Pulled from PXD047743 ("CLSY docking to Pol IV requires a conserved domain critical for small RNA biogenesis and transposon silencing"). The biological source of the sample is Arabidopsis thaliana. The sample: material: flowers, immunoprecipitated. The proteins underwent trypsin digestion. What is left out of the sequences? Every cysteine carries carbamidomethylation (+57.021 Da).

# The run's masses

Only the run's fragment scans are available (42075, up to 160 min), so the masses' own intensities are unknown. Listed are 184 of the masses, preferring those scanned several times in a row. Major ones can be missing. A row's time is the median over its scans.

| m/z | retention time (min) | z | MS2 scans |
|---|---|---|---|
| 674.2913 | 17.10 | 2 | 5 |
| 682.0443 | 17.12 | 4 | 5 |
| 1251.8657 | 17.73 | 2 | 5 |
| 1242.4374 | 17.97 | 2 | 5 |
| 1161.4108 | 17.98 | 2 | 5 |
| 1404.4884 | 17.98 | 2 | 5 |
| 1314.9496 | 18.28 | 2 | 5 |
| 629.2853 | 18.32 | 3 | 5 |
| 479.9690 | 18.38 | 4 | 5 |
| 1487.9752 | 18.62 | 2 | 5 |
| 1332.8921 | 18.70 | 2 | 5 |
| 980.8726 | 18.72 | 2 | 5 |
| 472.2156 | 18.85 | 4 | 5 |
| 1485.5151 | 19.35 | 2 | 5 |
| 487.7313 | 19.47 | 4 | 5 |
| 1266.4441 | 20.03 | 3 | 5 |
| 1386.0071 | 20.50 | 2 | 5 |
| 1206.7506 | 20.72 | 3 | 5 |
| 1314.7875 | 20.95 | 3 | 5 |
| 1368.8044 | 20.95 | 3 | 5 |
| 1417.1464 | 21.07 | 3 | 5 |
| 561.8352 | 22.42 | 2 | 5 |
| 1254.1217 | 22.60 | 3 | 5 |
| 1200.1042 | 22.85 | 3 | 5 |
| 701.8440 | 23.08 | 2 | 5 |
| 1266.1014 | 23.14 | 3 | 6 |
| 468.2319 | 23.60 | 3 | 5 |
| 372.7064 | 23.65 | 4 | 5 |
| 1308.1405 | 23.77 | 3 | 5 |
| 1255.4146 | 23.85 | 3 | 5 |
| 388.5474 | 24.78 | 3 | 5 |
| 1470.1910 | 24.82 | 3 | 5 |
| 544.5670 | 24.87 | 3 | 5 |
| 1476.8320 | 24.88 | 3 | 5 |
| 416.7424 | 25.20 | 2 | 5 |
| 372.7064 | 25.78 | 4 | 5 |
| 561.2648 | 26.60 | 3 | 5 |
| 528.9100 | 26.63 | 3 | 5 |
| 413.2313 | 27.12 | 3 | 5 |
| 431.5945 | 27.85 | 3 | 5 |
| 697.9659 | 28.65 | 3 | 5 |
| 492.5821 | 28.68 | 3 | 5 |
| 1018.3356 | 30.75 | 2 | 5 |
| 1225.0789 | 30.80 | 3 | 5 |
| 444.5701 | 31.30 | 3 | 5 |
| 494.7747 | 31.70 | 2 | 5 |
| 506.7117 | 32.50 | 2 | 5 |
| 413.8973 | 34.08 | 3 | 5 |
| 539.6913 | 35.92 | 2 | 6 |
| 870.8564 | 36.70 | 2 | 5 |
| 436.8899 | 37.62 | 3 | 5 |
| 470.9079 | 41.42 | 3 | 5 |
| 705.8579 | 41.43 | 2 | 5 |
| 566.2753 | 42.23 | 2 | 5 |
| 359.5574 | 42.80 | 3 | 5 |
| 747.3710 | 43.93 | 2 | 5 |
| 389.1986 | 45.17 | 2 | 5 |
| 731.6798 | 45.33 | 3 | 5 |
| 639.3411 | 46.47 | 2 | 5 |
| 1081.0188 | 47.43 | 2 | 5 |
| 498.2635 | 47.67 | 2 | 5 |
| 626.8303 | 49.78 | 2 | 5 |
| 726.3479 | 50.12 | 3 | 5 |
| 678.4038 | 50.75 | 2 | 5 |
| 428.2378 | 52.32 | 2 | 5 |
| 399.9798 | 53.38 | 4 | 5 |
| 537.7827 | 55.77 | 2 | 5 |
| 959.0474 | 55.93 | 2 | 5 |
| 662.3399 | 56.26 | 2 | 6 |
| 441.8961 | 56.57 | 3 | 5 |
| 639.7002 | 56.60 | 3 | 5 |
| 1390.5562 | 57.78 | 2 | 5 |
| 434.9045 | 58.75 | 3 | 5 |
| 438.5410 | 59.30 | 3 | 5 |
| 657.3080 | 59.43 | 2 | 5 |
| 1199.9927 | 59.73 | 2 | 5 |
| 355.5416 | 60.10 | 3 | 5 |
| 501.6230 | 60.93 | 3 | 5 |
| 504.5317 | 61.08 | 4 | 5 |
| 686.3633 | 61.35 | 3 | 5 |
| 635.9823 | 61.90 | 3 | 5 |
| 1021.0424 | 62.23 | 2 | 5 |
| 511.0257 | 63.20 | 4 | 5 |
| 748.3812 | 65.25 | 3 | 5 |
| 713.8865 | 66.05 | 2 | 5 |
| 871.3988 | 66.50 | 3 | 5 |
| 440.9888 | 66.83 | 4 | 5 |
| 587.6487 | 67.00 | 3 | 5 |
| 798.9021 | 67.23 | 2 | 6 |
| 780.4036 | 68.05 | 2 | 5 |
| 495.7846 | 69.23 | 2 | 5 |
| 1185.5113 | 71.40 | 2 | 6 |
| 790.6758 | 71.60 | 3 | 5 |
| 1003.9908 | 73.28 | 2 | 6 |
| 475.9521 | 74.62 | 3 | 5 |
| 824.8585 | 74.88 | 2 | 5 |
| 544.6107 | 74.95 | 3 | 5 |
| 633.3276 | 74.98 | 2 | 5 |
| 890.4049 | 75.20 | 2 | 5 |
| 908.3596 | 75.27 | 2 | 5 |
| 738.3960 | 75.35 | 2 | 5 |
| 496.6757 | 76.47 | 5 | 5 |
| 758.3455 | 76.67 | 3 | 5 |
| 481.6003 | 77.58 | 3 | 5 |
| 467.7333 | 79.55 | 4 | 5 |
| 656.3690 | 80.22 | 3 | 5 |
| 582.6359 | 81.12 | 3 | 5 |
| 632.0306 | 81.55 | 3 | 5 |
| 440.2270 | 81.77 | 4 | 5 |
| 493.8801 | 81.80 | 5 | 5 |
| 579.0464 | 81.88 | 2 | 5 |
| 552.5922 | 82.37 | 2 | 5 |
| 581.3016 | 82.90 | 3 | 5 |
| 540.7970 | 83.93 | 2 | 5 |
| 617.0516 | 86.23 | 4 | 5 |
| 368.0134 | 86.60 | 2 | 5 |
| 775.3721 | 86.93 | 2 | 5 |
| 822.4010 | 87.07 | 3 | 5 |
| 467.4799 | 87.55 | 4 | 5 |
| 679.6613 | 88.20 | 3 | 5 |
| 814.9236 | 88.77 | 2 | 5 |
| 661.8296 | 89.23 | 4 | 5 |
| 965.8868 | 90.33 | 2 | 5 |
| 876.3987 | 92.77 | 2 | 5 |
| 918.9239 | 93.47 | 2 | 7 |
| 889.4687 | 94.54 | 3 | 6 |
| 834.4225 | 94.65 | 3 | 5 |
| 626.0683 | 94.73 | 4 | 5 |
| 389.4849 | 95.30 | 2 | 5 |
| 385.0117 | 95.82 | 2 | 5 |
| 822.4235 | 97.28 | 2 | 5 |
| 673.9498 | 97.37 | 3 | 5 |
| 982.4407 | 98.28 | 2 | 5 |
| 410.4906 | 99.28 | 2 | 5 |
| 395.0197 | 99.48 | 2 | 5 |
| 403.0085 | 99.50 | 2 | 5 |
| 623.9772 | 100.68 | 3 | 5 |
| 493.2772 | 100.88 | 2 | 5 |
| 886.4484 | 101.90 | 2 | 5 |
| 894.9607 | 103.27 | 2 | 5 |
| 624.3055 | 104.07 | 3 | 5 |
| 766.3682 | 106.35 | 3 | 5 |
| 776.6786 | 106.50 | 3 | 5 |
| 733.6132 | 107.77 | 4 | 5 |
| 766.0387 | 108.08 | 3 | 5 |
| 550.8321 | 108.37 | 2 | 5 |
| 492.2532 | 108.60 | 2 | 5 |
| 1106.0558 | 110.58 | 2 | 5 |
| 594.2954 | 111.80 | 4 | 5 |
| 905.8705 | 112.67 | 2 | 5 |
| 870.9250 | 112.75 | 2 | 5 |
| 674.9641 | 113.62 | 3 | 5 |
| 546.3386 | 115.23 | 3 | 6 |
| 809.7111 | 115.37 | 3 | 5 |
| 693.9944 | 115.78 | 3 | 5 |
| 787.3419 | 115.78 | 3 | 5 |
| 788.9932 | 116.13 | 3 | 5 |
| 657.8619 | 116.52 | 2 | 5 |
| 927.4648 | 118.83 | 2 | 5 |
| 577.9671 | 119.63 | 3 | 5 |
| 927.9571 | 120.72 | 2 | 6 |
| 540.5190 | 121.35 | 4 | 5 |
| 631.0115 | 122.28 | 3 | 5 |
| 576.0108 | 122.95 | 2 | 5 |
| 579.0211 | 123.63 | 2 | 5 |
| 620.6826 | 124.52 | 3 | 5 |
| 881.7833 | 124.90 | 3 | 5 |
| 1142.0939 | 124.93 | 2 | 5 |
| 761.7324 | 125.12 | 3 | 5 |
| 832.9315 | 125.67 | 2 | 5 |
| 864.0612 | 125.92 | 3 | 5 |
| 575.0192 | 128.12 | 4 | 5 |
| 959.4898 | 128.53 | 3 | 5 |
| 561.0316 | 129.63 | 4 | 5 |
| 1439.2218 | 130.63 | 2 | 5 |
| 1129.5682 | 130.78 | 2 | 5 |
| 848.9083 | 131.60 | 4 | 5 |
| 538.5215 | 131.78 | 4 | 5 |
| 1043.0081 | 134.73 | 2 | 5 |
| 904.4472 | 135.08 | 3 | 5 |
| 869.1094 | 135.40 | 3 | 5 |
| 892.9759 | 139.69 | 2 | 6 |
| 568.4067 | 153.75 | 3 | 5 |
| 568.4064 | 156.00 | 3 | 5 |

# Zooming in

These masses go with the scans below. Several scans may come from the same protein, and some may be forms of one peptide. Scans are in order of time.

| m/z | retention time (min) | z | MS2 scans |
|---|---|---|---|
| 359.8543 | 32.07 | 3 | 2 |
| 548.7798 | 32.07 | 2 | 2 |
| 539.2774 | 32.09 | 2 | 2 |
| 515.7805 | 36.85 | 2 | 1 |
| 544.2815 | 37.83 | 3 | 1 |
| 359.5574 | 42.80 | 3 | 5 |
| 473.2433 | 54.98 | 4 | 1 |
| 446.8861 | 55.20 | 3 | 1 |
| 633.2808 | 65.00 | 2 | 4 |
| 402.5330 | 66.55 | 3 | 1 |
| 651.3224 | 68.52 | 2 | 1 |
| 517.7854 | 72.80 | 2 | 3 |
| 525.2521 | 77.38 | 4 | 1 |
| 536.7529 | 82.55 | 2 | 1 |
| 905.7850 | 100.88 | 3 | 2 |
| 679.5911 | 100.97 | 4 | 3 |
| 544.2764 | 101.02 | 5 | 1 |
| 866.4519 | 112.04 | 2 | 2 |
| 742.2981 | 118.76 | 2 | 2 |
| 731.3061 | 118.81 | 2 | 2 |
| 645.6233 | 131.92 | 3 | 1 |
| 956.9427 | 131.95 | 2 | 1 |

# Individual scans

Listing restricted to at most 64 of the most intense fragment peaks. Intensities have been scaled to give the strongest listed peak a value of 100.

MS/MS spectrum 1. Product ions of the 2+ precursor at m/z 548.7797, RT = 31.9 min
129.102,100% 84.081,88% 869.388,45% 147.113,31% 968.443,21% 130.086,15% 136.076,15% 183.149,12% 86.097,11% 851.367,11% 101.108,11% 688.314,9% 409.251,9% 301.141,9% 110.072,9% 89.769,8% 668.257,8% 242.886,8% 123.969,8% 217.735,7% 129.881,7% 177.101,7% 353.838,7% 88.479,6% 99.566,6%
Shortlist:
- KVSEEDYVK (confident)
Peak annotations: [(84.081, "Imm-K-NH3"), (101.108, "a1+"), (129.102, "y1-H2O+"), (130.086, "y1-NH3+"), (136.076, "Imm-Y"), (147.113, "y1+"), (409.251, "y3+"), (688.314, "b6+"), (851.367, "b7+"), (869.388, "y7+"), (968.443, "y8+")]

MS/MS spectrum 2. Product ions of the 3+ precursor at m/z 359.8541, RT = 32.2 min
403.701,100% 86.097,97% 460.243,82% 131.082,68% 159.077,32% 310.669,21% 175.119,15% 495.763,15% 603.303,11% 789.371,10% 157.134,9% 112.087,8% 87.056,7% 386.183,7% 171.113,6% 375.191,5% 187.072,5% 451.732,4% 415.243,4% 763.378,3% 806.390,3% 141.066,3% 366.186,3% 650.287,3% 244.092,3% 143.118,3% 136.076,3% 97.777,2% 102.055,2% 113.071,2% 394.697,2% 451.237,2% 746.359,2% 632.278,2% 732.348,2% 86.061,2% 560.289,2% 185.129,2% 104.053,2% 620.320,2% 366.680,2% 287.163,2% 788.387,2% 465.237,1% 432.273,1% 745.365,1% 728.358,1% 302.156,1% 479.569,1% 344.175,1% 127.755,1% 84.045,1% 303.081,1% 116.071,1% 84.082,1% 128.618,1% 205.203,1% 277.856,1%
Shortlist:
- SAIGEGMTRR (confident)
Peak annotations: [(84.045, "Imm-E-H2O"), (86.097, "Imm-L/I"), (102.055, "Imm-E"), (104.053, "Imm-M"), (112.087, "Imm-R-NH3"), (131.082, "a2+"), (141.066, "b2-H2O+"), (143.118, "internal-IG-CO"), (157.134, "internal-AI-CO"), (159.077, "b2+"), (171.113, "internal-IG"), (175.119, "y1+"), (185.129, "internal-AI"), (187.072, "internal-GE"), (244.092, "internal-GEG"), (302.156, "y5-NH3++"), (310.669, "y5++"), (366.186, "y6-H2O++"), (366.680, "y6-NH3++"), (375.191, "y6++"), (394.697, "y7-H2O++"), (403.701, "y7++"), (415.243, "y3-NH3+"), (432.273, "y3+"), (451.237, "y8-H2O++"), (451.732, "y8-NH3++"), (460.243, "y8++"), (495.763, "y9++"), (603.303, "y5-NH3+"), (732.348, "y6-NH3+"), (788.387, "y7-H2O+"), (789.371, "y7-NH3+"), (806.390, "y7+")]

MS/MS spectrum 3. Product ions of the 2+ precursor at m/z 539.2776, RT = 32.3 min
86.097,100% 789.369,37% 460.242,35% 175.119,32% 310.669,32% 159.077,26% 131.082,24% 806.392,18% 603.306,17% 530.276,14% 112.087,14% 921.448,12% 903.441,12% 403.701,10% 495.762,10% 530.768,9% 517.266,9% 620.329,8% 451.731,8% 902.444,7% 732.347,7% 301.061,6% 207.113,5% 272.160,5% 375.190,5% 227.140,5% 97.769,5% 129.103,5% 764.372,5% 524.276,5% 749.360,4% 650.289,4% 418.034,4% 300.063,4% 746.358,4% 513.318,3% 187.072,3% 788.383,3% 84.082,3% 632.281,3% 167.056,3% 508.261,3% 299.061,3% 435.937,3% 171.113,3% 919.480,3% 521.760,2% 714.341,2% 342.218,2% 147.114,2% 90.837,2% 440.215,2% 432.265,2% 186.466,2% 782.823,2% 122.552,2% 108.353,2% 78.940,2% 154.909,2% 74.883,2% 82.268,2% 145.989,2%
Same neutral mass as scan 2, in a different charge state and at about the same time. The peaks in common include scan 2's y1+, y3+, y5++, y6++, y7+, y7++, y8++ and y9++.
Shortlist:
- SAIGEGMTRR (confident)
Peak annotations: [(86.097, "Imm-L/I"), (112.087, "Imm-R-NH3"), (131.082, "a2+"), (159.077, "b2+"), (171.113, "internal-IG"), (175.119, "y1+"), (187.072, "internal-GE"), (272.160, "b3+"), (310.669, "y5++"), (375.190, "y6++"), (403.701, "y7++"), (432.265, "y3+"), (440.215, "b5-H2O+"), (451.731, "y8-NH3++"), (460.242, "y8++"), (495.762, "y9++"), (530.276, "parent-H2O++"), (530.768, "parent-NH3++"), (603.306, "y5-NH3+"), (620.329, "y5+"), (732.347, "y6-NH3+"), (788.383, "y7-H2O+"), (789.369, "y7-NH3+"), (806.392, "y7+"), (902.444, "y8-NH3+"), (903.441, "b9+"), (919.480, "y8+")]

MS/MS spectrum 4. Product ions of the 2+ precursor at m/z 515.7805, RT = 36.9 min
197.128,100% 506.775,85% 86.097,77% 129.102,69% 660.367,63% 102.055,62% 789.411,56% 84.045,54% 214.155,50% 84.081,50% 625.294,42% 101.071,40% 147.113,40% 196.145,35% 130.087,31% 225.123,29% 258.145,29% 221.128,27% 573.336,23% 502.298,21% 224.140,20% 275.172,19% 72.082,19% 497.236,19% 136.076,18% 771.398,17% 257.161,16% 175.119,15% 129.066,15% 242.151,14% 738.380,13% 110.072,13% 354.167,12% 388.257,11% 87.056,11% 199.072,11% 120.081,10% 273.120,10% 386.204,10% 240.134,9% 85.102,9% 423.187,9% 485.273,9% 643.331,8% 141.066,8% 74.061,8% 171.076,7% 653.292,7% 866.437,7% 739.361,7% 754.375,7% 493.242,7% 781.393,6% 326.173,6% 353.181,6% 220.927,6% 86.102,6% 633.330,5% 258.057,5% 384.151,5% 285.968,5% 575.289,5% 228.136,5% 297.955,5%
Shortlist:
- QLESANLQK (confident)
Peak annotations: [(84.045, "Imm-E-H2O"), (84.081, "Imm-K-NH3"), (86.097, "Imm-L/I"), (87.056, "Imm-N"), (101.071, "a1+"), (102.055, "Imm-E"), (129.102, "y1-H2O+"), (130.087, "y1-NH3+"), (147.113, "y1+"), (214.155, "a2+"), (224.140, "b2-H2O+"), (225.123, "b2-NH3+"), (228.136, "internal-NL"), (242.151, "b2+"), (257.161, "y2-H2O+"), (258.145, "y2-NH3+"), (273.120, "internal-SAN"), (275.172, "y2+"), (353.181, "b3-H2O+"), (354.167, "b3-NH3+"), (386.204, "y7-H2O++"), (388.257, "y3+"), (485.273, "y4-NH3+"), (502.298, "y4+"), (506.775, "parent-H2O++"), (573.336, "y5+"), (625.294, "b6-H2O+"), (660.367, "y6+"), (738.380, "b7-H2O+"), (739.361, "b7-NH3+"), (771.398, "y7-H2O+"), (789.411, "y7+"), (866.437, "b8-H2O+")]

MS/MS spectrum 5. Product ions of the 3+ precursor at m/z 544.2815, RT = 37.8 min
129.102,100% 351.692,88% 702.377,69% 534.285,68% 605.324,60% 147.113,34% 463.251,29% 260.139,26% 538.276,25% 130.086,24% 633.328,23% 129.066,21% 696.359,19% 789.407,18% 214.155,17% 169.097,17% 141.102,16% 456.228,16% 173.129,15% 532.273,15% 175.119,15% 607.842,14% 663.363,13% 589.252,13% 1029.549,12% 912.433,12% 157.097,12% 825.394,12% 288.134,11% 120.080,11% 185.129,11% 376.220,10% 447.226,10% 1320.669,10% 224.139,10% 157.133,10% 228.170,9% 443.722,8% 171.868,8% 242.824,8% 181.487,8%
Shortlist:
- QLVKDEESPAASSAAK (fairly confident)
Peak annotations: [(129.102, "y1-H2O+"), (130.086, "y1-NH3+"), (141.102, "internal-PA-CO"), (147.113, "y1+"), (169.097, "internal-PA"), (214.155, "a2+"), (224.139, "b2-H2O+"), (228.170, "internal-VK"), (351.692, "y8++"), (376.220, "y4+"), (456.228, "b8-H2O++"), (463.251, "y5+"), (534.285, "y6+"), (538.276, "parent-H2O+++"), (605.324, "y7+"), (696.359, "b6-NH3+"), (702.377, "y8+"), (789.407, "y9+"), (825.394, "b7-NH3+"), (912.433, "b8-NH3+")]

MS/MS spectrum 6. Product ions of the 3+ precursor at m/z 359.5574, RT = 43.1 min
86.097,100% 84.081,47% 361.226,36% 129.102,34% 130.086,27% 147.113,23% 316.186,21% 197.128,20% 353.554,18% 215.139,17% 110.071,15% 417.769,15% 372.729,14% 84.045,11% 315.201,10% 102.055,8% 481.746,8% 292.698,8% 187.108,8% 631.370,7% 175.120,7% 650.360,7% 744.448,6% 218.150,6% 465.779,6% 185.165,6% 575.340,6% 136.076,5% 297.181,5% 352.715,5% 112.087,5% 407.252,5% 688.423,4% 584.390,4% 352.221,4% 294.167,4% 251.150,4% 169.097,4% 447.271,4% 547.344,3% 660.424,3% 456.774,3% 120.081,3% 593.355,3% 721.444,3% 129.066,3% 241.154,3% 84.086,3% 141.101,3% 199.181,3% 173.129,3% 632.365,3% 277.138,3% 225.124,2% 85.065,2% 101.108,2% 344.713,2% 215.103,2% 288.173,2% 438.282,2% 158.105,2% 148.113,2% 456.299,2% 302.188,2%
Shortlist:
- ELLHRIPAK (confident)
Peak annotations: [(84.045, "Imm-E-H2O"), (84.081, "Imm-K-NH3"), (86.097, "Imm-L/I"), (101.108, "Imm-K"), (102.055, "a1+"), (110.071, "Imm-H"), (112.087, "Imm-R-NH3"), (129.102, "y1-H2O+"), (130.086, "y1-NH3+"), (141.101, "internal-PA-CO"), (147.113, "y1+"), (158.105, "y3++"), (169.097, "internal-PA"), (215.139, "a2+"), (218.150, "y2+"), (225.124, "b2-H2O+"), (241.154, "y6+++"), (251.150, "internal-LH"), (292.698, "y5++"), (294.167, "internal-HR"), (315.201, "y3+"), (316.186, "b5-H2O++"), (352.715, "y6-NH3++"), (353.554, "parent-H2O+++"), (361.226, "y6++"), (372.729, "b6-H2O++"), (407.252, "internal-LHR"), (417.769, "y7++"), (438.282, "internal-RIPA"), (456.774, "b8-H2O++"), (465.779, "b8++"), (584.390, "y5+"), (631.370, "b5-H2O+"), (721.444, "y6+"), (744.448, "b6-H2O+")]

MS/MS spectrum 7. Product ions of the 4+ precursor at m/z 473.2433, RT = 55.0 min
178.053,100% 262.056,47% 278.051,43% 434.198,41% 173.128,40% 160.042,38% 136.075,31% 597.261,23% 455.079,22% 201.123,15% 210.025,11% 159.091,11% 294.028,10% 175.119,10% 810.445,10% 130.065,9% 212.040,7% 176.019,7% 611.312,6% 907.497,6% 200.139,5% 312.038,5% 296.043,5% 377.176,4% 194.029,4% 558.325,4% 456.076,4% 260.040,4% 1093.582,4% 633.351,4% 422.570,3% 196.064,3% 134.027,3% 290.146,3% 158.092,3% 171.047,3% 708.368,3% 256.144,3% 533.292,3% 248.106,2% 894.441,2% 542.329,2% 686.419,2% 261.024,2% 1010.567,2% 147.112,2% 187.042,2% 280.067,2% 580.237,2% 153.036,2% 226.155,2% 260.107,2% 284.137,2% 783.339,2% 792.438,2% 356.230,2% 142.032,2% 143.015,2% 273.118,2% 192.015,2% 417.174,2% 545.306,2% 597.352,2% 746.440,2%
Shortlist:
- TVAKPKGPSGSPWYGSDR (fairly confident)
Peak annotations: [(136.075, "Imm-Y"), (158.092, "y1-NH3+"), (159.091, "Imm-W"), (173.128, "a2+"), (175.119, "y1+"), (201.123, "b2+"), (273.118, "y2-NH3+"), (290.146, "y2+"), (377.176, "y3+"), (417.174, "y4-NH3+"), (434.198, "y4+"), (545.306, "b12-H2O++"), (580.237, "y5-NH3+"), (597.261, "y5+"), (783.339, "y6+"), (1010.567, "b11+")]

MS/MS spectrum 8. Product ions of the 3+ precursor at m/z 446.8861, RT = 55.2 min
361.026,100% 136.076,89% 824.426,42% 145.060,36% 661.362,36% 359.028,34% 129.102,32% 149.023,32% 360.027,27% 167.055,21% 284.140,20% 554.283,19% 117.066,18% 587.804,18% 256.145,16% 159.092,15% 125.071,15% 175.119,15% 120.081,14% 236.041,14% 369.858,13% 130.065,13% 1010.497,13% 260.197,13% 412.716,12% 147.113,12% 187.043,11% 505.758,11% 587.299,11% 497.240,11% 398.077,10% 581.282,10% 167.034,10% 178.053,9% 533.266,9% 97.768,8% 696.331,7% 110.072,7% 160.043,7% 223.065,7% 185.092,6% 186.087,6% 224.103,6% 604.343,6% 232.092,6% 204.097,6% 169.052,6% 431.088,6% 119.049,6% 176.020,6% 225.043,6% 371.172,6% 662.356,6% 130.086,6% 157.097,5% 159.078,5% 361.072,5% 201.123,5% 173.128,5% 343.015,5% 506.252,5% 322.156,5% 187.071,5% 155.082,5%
Shortlist:
- SGSPWYGSDRVK (confident)
Peak annotations: [(117.066, "a2+"), (129.102, "y1-H2O+"), (130.086, "y1-NH3+"), (136.076, "Imm-Y"), (145.060, "b2+"), (147.113, "y1+"), (159.092, "Imm-W"), (204.097, "a3+"), (232.092, "b3+"), (369.858, "y9+++"), (371.172, "internal-SPW"), (412.716, "y7++"), (497.240, "y8-NH3++"), (505.758, "y8++"), (554.283, "y9++"), (604.343, "y5+"), (661.362, "y6+"), (824.426, "y7+"), (1010.497, "y8+")]

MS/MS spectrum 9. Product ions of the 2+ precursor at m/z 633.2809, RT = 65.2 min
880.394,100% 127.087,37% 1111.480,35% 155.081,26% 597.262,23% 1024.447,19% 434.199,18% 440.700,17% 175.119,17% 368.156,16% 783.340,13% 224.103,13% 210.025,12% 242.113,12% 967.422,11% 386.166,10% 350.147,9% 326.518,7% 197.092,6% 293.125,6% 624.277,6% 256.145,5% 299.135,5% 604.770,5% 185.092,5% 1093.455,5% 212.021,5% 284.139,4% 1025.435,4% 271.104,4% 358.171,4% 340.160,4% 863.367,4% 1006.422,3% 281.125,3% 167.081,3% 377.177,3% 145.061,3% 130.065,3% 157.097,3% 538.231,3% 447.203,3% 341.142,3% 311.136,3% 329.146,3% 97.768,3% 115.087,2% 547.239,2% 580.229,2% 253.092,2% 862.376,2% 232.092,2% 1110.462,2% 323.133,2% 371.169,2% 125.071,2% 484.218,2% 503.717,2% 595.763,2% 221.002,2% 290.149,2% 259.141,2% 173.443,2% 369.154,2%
Relative to scan 7, the neutral mass is about 624.40 Da lighter. Recurring here: scan 7's y1+, y3+, y4+, y5+ and y6+. Shifted by that mass: scan 7's b11+ to 386.166 (b5+ here).
Shortlist:
- GPSGSPWYGSDR (confident)
Peak annotations: [(127.087, "a2+"), (145.061, "internal-SG"), (155.081, "b2+"), (157.097, "internal-PS-CO"), (167.081, "internal-PS-H2O"), (175.119, "y1+"), (185.092, "internal-PS"), (224.103, "b3-H2O+"), (232.092, "internal-SGS"), (242.113, "b3+"), (256.145, "internal-PW-CO"), (281.125, "b4-H2O+"), (284.139, "internal-PW"), (299.135, "b4+"), (329.146, "internal-PSGS"), (350.147, "internal-WY"), (358.171, "a5+"), (368.156, "b5-H2O+"), (371.169, "internal-SPW"), (377.177, "y3+"), (386.166, "b5+"), (434.199, "y4+"), (440.700, "y7++"), (447.203, "internal-PWY"), (484.218, "y8++"), (503.717, "y9-H2O++"), (547.239, "y10-H2O++"), (595.763, "y11-H2O++"), (597.262, "y5+"), (604.770, "y11++"), (624.277, "parent-H2O++"), (783.340, "y6+"), (862.376, "y7-H2O+"), (863.367, "y7-NH3+"), (880.394, "y7+"), (967.422, "y8+"), (1024.447, "y9+"), (1111.480, "y10+")]

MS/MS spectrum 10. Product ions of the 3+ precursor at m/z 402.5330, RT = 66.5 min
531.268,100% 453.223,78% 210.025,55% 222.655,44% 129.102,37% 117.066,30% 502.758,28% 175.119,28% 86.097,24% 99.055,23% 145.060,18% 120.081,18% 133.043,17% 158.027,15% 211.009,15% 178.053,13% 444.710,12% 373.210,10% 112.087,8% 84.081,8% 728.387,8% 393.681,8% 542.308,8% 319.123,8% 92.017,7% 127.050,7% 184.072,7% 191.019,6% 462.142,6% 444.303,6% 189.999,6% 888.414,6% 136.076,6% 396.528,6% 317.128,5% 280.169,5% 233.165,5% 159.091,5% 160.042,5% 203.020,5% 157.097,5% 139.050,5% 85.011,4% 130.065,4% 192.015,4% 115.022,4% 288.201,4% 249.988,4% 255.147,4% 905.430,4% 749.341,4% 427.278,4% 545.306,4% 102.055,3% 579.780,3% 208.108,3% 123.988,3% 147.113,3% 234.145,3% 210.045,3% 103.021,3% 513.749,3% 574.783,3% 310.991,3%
Shortlist:
- GSGVCWDLRR (confident)
Peak annotations: [(86.097, "Imm-L/I"), (112.087, "Imm-R-NH3"), (117.066, "a2+"), (127.050, "b2-H2O+"), (129.102, "internal-GV-CO"), (133.043, "Imm-C(cam)"), (145.060, "b2+"), (157.097, "internal-GV"), (159.091, "Imm-W"), (175.119, "y1+"), (184.072, "b3-H2O+"), (222.655, "y3++"), (280.169, "y4++"), (317.128, "internal-GVC"), (373.210, "y5++"), (396.528, "parent-H2O+++"), (427.278, "y3-NH3+"), (444.303, "y3+"), (444.710, "y6-NH3++"), (453.223, "y6++"), (462.142, "internal-CWD"), (502.758, "y7++"), (531.268, "y8++"), (542.308, "y4-NH3+"), (574.783, "y9++"), (728.387, "y5-NH3+"), (888.414, "y6-NH3+")]

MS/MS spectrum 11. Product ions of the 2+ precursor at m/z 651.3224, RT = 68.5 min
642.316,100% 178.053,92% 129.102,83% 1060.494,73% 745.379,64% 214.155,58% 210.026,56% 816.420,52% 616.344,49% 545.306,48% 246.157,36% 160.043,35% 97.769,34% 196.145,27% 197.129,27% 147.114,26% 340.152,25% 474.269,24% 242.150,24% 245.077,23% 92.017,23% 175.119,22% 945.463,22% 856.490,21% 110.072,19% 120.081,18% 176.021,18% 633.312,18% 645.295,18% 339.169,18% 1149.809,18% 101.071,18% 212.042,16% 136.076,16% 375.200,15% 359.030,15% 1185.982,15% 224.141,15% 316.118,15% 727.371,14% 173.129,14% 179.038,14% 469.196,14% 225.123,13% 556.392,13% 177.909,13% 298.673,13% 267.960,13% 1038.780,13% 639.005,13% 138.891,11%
Shortlist:
- QLDEAEAAVEAR (confident)
Peak annotations: [(101.071, "a1+"), (175.119, "y1+"), (214.155, "a2+"), (224.141, "b2-H2O+"), (225.123, "b2-NH3+"), (242.150, "b2+"), (245.077, "internal-DE"), (246.157, "y2+"), (339.169, "b3-H2O+"), (340.152, "b3-NH3+"), (375.200, "y3+"), (469.196, "b4-NH3+"), (474.269, "y4+"), (545.306, "y5+"), (616.344, "y6+"), (642.316, "parent-H2O++"), (727.371, "y7-H2O+"), (745.379, "y7+"), (816.420, "y8+"), (945.463, "y9+"), (1060.494, "y10+")]

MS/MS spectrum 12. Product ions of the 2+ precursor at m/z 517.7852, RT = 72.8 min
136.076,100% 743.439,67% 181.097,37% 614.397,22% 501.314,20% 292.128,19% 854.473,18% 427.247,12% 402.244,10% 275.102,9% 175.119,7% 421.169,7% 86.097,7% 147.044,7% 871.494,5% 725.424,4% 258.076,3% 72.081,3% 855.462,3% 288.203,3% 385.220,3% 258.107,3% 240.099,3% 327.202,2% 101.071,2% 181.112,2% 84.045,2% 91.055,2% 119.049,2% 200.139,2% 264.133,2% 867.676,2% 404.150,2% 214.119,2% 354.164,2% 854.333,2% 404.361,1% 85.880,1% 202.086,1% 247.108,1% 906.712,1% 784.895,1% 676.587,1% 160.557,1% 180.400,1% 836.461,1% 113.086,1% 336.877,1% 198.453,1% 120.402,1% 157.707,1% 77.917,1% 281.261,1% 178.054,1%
Shortlist:
- YQEIVNIR (confident)
Peak annotations: [(72.081, "Imm-V"), (84.045, "Imm-E-H2O"), (86.097, "Imm-L/I"), (101.071, "Imm-Q"), (136.076, "Imm-Y"), (175.119, "y1+"), (214.119, "internal-VN"), (240.099, "internal-QE-H2O"), (258.107, "internal-QE"), (264.133, "a2+"), (275.102, "b2-NH3+"), (288.203, "y2+"), (292.128, "b2+"), (327.202, "internal-IVN"), (385.220, "y3-NH3+"), (402.244, "y3+"), (404.150, "b3-NH3+"), (421.169, "b3+"), (427.247, "y7-H2O++"), (501.314, "y4+"), (614.397, "y5+"), (725.424, "y6-H2O+"), (743.439, "y6+"), (854.473, "y7-NH3+"), (871.494, "y7+")]

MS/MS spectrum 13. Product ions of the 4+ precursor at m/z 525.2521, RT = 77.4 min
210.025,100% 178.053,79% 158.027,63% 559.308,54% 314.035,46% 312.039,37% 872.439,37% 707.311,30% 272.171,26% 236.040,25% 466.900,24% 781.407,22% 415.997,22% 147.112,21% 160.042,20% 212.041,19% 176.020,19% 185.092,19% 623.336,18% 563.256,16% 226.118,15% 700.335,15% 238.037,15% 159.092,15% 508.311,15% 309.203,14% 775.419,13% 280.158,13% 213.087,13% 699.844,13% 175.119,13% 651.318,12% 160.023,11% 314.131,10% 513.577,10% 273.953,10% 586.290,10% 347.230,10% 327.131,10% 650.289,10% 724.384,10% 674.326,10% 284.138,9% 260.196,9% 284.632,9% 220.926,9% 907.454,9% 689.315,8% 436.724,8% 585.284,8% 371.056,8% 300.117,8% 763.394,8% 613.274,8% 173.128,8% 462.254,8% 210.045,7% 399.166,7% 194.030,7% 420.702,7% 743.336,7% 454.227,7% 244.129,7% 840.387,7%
Shortlist:
- DPNMKNPWDKPTDPDSIK (confident)
Peak annotations: [(147.112, "y1+"), (159.092, "Imm-W"), (185.092, "a2+"), (213.087, "b2+"), (260.196, "y2+"), (280.158, "y5++"), (284.632, "b5-H2O++"), (300.117, "internal-PDS"), (314.131, "internal-PTD"), (327.131, "b3+"), (347.230, "y3+"), (399.166, "internal-PWD"), (436.724, "y8++"), (462.254, "y4+"), (466.900, "y12+++"), (559.308, "y5+"), (585.284, "internal-PNMKN"), (651.318, "y11++"), (674.326, "y6+"), (699.844, "y12++"), (872.439, "y8+")]

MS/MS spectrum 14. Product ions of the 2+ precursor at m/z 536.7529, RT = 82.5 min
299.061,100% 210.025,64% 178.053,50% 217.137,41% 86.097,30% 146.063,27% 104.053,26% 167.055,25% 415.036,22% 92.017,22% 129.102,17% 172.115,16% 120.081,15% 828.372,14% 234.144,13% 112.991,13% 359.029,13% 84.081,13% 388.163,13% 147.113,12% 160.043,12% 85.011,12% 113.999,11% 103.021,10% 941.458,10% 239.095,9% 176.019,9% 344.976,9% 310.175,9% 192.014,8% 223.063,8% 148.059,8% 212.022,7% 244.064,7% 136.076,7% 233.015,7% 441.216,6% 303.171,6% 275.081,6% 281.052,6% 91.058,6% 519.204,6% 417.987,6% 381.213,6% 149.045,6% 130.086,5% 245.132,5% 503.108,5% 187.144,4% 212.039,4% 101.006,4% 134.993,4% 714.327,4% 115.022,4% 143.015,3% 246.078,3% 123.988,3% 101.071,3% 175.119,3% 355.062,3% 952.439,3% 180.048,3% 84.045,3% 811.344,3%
Shortlist:
- MLNCLMYK (confident)
Peak annotations: [(84.081, "Imm-K-NH3"), (86.097, "Imm-L/I"), (104.053, "Imm-M"), (129.102, "y1-H2O+"), (130.086, "y1-NH3+"), (136.076, "Imm-Y"), (147.113, "y1+"), (217.137, "a2+"), (245.132, "b2+"), (310.175, "y2+"), (388.163, "internal-LNC"), (441.216, "y3+"), (519.204, "b4+"), (714.327, "y5+"), (811.344, "y6-NH3+"), (828.372, "y6+"), (941.458, "y7+")]

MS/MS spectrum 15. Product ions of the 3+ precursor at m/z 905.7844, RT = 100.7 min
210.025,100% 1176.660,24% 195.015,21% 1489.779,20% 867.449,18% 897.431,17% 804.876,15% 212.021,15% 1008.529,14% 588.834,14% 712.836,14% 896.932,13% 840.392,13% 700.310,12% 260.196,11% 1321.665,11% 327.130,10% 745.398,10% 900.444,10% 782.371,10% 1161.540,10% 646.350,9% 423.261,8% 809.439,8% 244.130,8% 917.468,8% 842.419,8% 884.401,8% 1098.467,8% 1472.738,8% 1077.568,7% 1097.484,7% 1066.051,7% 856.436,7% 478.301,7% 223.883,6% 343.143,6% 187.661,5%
Relative to scan 13, the neutral mass is about 617.35 Da heavier. Shared peaks include that scan's b3+ and y2+. Moved by the same mass, divided by the ion's charge: scan 13's y5+ to 1176.660 (y10+ here), y5++ to 588.834 (y10++ here), y8+ to 1489.779 (y13+ here), y8++ to 745.398 (y13++ here), y12++ to 1008.529 (y17++ here).
Shortlist:
- DPNMKNPWDKPTDPDSIKNVYLK (fairly confident)
Peak annotations: [(260.196, "y2+"), (327.130, "b3+"), (343.143, "internal-PNM"), (423.261, "y3+"), (588.834, "y10++"), (646.350, "y11++"), (700.310, "b6+"), (712.836, "b12++"), (745.398, "y13++"), (809.439, "y14++"), (867.449, "y22+++"), (1008.529, "y17++"), (1098.467, "b9+"), (1176.660, "y10+"), (1489.779, "y13+")]

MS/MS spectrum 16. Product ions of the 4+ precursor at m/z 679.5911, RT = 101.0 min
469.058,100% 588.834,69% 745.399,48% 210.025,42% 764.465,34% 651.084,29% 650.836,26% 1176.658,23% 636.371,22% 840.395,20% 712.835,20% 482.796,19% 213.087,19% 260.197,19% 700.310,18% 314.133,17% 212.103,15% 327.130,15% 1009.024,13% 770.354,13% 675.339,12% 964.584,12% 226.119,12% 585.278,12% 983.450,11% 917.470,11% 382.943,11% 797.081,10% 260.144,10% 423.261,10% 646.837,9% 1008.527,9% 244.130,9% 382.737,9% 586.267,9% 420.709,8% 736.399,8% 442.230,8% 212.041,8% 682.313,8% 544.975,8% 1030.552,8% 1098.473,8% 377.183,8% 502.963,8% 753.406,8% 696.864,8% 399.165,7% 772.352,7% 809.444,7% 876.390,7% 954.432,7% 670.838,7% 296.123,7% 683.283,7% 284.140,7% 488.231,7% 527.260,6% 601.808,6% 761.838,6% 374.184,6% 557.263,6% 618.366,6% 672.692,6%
Same neutral mass as scan 15, at another charge and at about the same time. Recurring here: scan 15's b12++, y2+, y3+, y10+, y10++, y13++, y14++ and y17++.
Shortlist:
- DPNMKNPWDKPTDPDSIKNVYLK (confident)
Peak annotations: [(212.103, "internal-PN"), (213.087, "b2+"), (244.130, "internal-DK"), (260.144, "internal-MK"), (260.197, "y2+"), (284.140, "internal-PW"), (296.123, "internal-PTD-H2O"), (314.133, "internal-PTD"), (327.130, "b3+"), (374.184, "internal-NMK"), (377.183, "internal-NVY"), (382.737, "y6++"), (399.165, "internal-PWD"), (423.261, "y3+"), (442.230, "internal-DKPT"), (482.796, "y8++"), (488.231, "internal-NMKN"), (527.260, "internal-PWDK"), (585.278, "internal-PNMKN"), (586.267, "b5+"), (588.834, "y10++"), (636.371, "y5+"), (650.836, "y22++++"), (651.084, "y22++++ isotope"), (672.692, "y17+++"), (675.339, "parent-NH3++++"), (683.283, "b6-NH3+"), (700.310, "b6+"), (712.835, "b12++"), (736.399, "y13-H2O++"), (745.399, "y13++"), (753.406, "y19+++"), (761.838, "b13-NH3++"), (764.465, "y6+"), (770.354, "b13++"), (797.081, "y20+++"), (809.444, "y14++"), (876.390, "b15++"), (964.584, "y8+"), (983.450, "b8+"), (1008.527, "y17++"), (1009.024, "y17++ isotope"), (1098.473, "b9+"), (1176.658, "y10+")]

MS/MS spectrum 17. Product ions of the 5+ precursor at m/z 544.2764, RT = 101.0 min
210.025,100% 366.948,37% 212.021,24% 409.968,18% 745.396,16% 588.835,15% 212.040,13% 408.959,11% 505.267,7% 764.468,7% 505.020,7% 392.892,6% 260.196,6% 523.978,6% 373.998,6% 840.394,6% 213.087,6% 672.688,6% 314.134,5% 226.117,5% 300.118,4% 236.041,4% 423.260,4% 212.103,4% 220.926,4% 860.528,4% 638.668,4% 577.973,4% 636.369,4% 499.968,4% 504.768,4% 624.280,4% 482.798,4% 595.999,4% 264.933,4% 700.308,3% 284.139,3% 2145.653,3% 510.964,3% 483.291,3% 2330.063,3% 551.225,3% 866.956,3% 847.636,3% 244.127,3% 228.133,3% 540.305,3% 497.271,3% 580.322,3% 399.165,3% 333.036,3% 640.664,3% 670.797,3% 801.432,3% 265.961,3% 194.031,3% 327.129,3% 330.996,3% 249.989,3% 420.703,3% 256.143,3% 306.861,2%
Shortlist:
- DPNMKNPWDKPTDPDSIKNVYLK isolated at M+2 (confident)
Peak annotations: [(213.087, "b2+"), (260.196, "y2+"), (300.118, "internal-PDS"), (314.134, "internal-PTD"), (327.129, "b3+"), (392.892, "y10+++"), (399.165, "internal-PWD"), (423.260, "y3+"), (482.798, "y8++"), (497.271, "y13+++"), (540.305, "y9++"), (580.322, "y10-NH3++"), (588.835, "y10++"), (636.369, "y5+"), (672.688, "y17+++"), (700.308, "b6+"), (745.396, "y13++"), (764.468, "y6+"), (860.528, "y7-NH3+"), (866.956, "y15++")]

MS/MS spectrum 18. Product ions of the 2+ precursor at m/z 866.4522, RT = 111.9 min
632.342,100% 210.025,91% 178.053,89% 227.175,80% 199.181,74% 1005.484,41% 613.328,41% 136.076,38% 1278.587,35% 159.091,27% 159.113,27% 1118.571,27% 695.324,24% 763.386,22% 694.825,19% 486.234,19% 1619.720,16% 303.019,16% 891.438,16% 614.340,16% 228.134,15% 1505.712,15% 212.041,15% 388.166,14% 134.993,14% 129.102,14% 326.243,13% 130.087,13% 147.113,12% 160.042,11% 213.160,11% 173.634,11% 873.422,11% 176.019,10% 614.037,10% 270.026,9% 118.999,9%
Shortlist:
- IIVQCLNQMPSGMIK (confident)
Peak annotations: [(129.102, "y1-H2O+"), (130.087, "y1-NH3+"), (147.113, "y1+"), (199.181, "a2+"), (213.160, "internal-IV"), (227.175, "b2+"), (228.134, "internal-VQ"), (326.243, "b3+"), (388.166, "internal-VQC"), (486.234, "internal-PSGMI"), (614.340, "b5+"), (632.342, "y6+"), (694.825, "y12-H2O++"), (695.324, "y12-NH3++"), (763.386, "y7+"), (873.422, "y8-H2O+"), (891.438, "y8+"), (1005.484, "y9+"), (1118.571, "y10+"), (1278.587, "y11+"), (1505.712, "y13+")]

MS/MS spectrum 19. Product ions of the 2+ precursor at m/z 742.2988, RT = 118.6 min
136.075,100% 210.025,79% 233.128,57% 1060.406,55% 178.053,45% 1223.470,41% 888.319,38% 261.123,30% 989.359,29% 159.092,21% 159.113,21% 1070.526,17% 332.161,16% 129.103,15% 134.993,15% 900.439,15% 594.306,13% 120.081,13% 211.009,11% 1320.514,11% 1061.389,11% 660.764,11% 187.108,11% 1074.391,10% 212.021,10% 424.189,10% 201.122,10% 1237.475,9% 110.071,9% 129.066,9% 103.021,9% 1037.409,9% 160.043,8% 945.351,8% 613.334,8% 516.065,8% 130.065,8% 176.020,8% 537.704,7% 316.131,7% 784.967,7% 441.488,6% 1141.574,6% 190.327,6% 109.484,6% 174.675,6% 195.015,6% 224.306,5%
Shortlist:
- YPYATPEDYDLD with a sodium ion in place of a proton (+21.982 Da) (unlocalised) (fairly confident)
Peak annotations: [(136.075, "Imm-Y"), (233.128, "a2+"), (261.123, "b2+"), (332.161, "internal-PYA"), (424.189, "b3+"), (888.319, "y7+"), (989.359, "y8+"), (1060.406, "y9+"), (1223.470, "y10+"), (1237.475, "b10+"), (1320.514, "y11+")]

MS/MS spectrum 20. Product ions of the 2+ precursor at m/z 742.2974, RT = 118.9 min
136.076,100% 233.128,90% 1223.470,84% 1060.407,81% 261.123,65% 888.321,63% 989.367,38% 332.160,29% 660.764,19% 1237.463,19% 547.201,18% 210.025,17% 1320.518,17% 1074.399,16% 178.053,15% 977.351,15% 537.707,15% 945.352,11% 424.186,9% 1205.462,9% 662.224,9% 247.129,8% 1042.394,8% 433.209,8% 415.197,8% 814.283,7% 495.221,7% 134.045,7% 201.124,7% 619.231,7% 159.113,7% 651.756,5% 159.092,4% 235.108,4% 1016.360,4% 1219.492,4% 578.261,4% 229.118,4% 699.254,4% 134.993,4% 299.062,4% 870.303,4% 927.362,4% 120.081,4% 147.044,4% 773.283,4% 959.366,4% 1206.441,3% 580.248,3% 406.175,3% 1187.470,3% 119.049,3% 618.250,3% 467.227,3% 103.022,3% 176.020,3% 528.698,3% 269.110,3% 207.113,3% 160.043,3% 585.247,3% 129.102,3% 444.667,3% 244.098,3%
Same precursor as scan 19 and at about the same time. A modification may sit on another residue here, which would move the fragments between the two sites. Shared peaks include that scan's b2+, b3+, b10+, y7+, y8+, y9+, y10+ and y11+.
Shortlist:
- YPYATPEDYDLD, carrying a sodium ion in place of a proton (+21.982 Da) at an undetermined site (fairly confident)
Peak annotations: [(134.045, "y1+"), (136.076, "Imm-Y"), (207.113, "internal-YA-CO"), (229.118, "y2-H2O+"), (233.128, "a2+"), (235.108, "internal-YA"), (247.129, "y2+"), (261.123, "b2+"), (332.160, "internal-PYA"), (406.175, "b3-H2O+"), (424.186, "b3+"), (433.209, "internal-PYAT"), (467.227, "a4+"), (495.221, "b4+"), (547.201, "y4+"), (578.261, "b5-H2O+"), (662.224, "y5+"), (888.321, "y7+"), (989.367, "y8+"), (1042.394, "y9-H2O+"), (1060.407, "y9+"), (1205.462, "y10-H2O+"), (1223.470, "y10+"), (1237.463, "b10+"), (1320.518, "y11+")]

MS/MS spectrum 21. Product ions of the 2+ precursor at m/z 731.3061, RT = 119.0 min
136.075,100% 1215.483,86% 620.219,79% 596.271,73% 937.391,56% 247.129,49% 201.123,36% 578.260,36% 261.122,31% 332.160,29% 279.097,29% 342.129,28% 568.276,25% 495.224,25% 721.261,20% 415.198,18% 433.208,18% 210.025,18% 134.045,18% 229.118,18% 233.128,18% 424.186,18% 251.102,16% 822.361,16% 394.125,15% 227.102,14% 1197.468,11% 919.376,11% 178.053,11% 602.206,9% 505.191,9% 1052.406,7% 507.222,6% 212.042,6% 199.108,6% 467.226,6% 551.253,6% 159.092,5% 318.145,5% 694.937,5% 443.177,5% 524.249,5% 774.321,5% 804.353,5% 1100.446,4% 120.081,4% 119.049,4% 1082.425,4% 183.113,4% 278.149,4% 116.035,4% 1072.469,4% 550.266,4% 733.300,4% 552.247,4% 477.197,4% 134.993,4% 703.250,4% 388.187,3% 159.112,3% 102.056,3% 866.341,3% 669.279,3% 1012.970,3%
Relative to scan 20, the neutral mass is about 21.98 Da lighter. The peaks in common include scan 20's b2+, b3+, b4+, y1+ and y2+. Shifted by that mass: that scan's b10+ to 1215.483, y7+ to 866.341.
Shortlist:
- YPYATPEDYDLD (fairly confident)
- PYYATPEDYDLD (doubtful)
The order of two neighbouring residues is in doubt.
Peak annotations, taking the likeliest candidate: [(102.056, "Imm-E"), (116.035, "y1-H2O+"), (134.045, "y1+"), (136.075, "Imm-Y"), (199.108, "internal-TP"), (227.102, "internal-PE"), (229.118, "y2-H2O+"), (233.128, "a2+"), (247.129, "y2+"), (251.102, "internal-DY-CO"), (261.122, "b2+"), (279.097, "internal-DY"), (332.160, "internal-PYA"), (342.129, "internal-PED"), (394.125, "internal-DYD"), (424.186, "b3+"), (433.208, "internal-PYAT"), (443.177, "internal-TPED"), (467.226, "a4+"), (495.224, "b4+"), (505.191, "internal-PEDY"), (568.276, "a5+"), (578.260, "b5-H2O+"), (596.271, "b5+"), (620.219, "internal-PEDYD"), (733.300, "internal-PEDYDL"), (804.353, "b7-H2O+"), (822.361, "b7+"), (866.341, "y7+"), (919.376, "b8-H2O+"), (937.391, "b8+"), (1100.446, "b9+"), (1197.468, "b10-H2O+"), (1215.483, "b10+")]

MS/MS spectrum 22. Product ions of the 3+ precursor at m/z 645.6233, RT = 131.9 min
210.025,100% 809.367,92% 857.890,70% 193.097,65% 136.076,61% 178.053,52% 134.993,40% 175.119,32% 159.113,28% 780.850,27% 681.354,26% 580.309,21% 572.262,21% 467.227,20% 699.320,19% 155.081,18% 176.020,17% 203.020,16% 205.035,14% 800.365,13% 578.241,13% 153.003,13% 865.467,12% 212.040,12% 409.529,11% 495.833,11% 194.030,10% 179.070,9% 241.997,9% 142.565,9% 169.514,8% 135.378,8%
Shortlist:
- GYPGYMYTDLATIYER with a sodium ion in place of a proton (+21.982 Da) (unlocalised) (fairly confident)
Peak annotations: [(136.076, "Imm-Y"), (155.081, "internal-PG"), (175.119, "y1+"), (193.097, "a2+"), (467.227, "y3+"), (572.262, "y14+++"), (580.309, "y4+"), (681.354, "y5+"), (699.320, "y11++"), (780.850, "y12++"), (800.365, "y13-H2O++"), (809.367, "y13++"), (857.890, "y14++"), (865.467, "y7+")]

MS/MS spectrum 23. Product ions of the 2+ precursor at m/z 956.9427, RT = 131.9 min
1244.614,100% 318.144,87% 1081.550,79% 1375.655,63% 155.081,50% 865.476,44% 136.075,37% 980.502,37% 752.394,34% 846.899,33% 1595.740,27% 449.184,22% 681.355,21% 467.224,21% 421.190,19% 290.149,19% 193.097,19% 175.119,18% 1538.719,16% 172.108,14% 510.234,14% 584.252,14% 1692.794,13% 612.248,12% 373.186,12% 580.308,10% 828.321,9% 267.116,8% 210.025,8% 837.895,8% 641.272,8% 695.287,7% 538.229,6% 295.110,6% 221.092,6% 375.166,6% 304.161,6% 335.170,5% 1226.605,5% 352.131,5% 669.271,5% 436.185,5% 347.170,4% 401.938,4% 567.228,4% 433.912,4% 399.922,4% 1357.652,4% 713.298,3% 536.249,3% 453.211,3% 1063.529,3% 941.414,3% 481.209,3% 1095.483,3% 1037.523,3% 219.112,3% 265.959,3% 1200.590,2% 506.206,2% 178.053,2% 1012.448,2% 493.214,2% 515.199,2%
Compared with scan 22, this peptide measures about 21.98 Da lighter. Shared peaks include that scan's y1+, y3+, y4+, y5+ and y7+. Moved by the same mass, divided by the ion's charge: scan 22's y14++ to 846.899.
Shortlist:
- GYPGYMYTDLATIYER (confident)
Peak annotations: [(136.075, "Imm-Y"), (155.081, "internal-PG"), (175.119, "y1+"), (193.097, "a2+"), (221.092, "b2+"), (267.116, "internal-YM-CO"), (290.149, "a3+"), (295.110, "internal-YM"), (304.161, "y2+"), (318.144, "b3+"), (347.170, "a4+"), (352.131, "internal-GYM"), (375.166, "b4+"), (449.184, "internal-PGYM"), (467.224, "y3+"), (481.209, "internal-YPGY"), (510.234, "a5+"), (538.229, "b5+"), (580.308, "y4+"), (612.248, "internal-PGYMY"), (641.272, "a6+"), (669.271, "b6+"), (681.355, "y5+"), (713.298, "internal-PGYMYT"), (752.394, "y6+"), (837.895, "y14-H2O++"), (846.899, "y14++"), (865.476, "y7+"), (980.502, "y8+"), (1081.550, "y9+"), (1226.605, "y10-H2O+"), (1244.614, "y10+"), (1357.652, "y11-H2O+"), (1375.655, "y11+"), (1538.719, "y12+"), (1595.740, "y13+"), (1692.794, "y14+")]

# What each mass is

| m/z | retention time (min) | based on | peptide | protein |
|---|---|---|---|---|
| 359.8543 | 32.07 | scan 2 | SAIGEGMTRR | VHA-B2 |
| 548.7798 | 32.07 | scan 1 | KVSEEDYVK | MS1 |
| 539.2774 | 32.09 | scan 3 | SAIGEGMTRR | VHA-B2 |
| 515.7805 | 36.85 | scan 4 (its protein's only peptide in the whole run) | QLESANLQK | GAUT8 (rests on one peptide) |
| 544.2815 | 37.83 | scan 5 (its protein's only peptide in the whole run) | QLVKDEESPAASSAAK | At4g09580 (rests on one peptide) |
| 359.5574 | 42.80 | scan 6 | ELLHRIPAK | VHA-B2 (or a close relative) |
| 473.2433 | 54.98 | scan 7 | TVAKPKGPSGSPWYGSDR | LHCB1.1 (or a close relative) |
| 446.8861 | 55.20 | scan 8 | SGSPWYGSDRVK | LHCB1.1 (or a close relative) |
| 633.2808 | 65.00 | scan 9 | GPSGSPWYGSDR | LHCB1.1 (or a close relative) |
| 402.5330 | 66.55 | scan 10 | GSGVCWDLRR | NAD7 |
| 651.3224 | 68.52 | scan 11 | QLDEAEAAVEAR | PVA41 |
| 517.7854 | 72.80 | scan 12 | YQEIVNIR | VHA-B2 (or a close relative) |
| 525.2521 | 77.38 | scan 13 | DPNMKNPWDKPTDPDSIK | ndhL |
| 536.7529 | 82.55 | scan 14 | MLNCLMYK | STT3B |
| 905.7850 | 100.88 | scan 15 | DPNMKNPWDKPTDPDSIKNVYLK | ndhL |
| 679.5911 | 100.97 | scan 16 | DPNMKNPWDKPTDPDSIKNVYLK | ndhL |
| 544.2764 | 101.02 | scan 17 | DPNMKNPWDKPTDPDSIKNVYLK isolated at M+2 | ndhL |
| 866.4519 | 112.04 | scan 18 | IIVQCLNQMPSGMIK | NAD7 |
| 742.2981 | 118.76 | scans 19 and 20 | YPYATPEDYDLD + a sodium ion in place of a proton (+21.982 Da) (site open) | ndhL |
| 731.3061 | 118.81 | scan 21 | YPYATPEDYDLD | ndhL |
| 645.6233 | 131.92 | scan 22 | GYPGYMYTDLATIYER with a sodium ion in place of a proton (+21.982 Da) (unlocalised) | VHA-B2 (or a close relative) |
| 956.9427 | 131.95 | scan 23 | GYPGYMYTDLATIYER | VHA-B2 (or a close relative) |

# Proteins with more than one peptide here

- Scans 2, 3, 6, 12, 22 and 23: 4 peptides of V-type proton ATPase subunit B2 (VHA-B2, Q9SZN1). These scans cover residues 41-48, 299-314, 381-390 and 467-475 of its 487 residues. 3 of the peptides could also come from a close relative.
- Scans 7, 8 and 9: 3 peptides of Chlorophyll a-b binding protein 2, chloroplastic (LHCB1.1, P0CJ48). These scans cover residues 38-57 of its 267 residues. Each could also come from a close relative.
- Scans 10 and 18: 2 peptides of NADH dehydrogenase [ubiquinone] iron-sulfur protein 2 (NAD7, P93306). These scans cover residues 226-235 and 274-288 of its 394 residues.
- Scans 13, 15, 16, 17, 19, 20 and 21: 3 peptides of NAD(P)H-quinone oxidoreductase subunit L, chloroplastic (ndhL, Q9CAC5). These scans cover residues 157-191 of its 191 residues.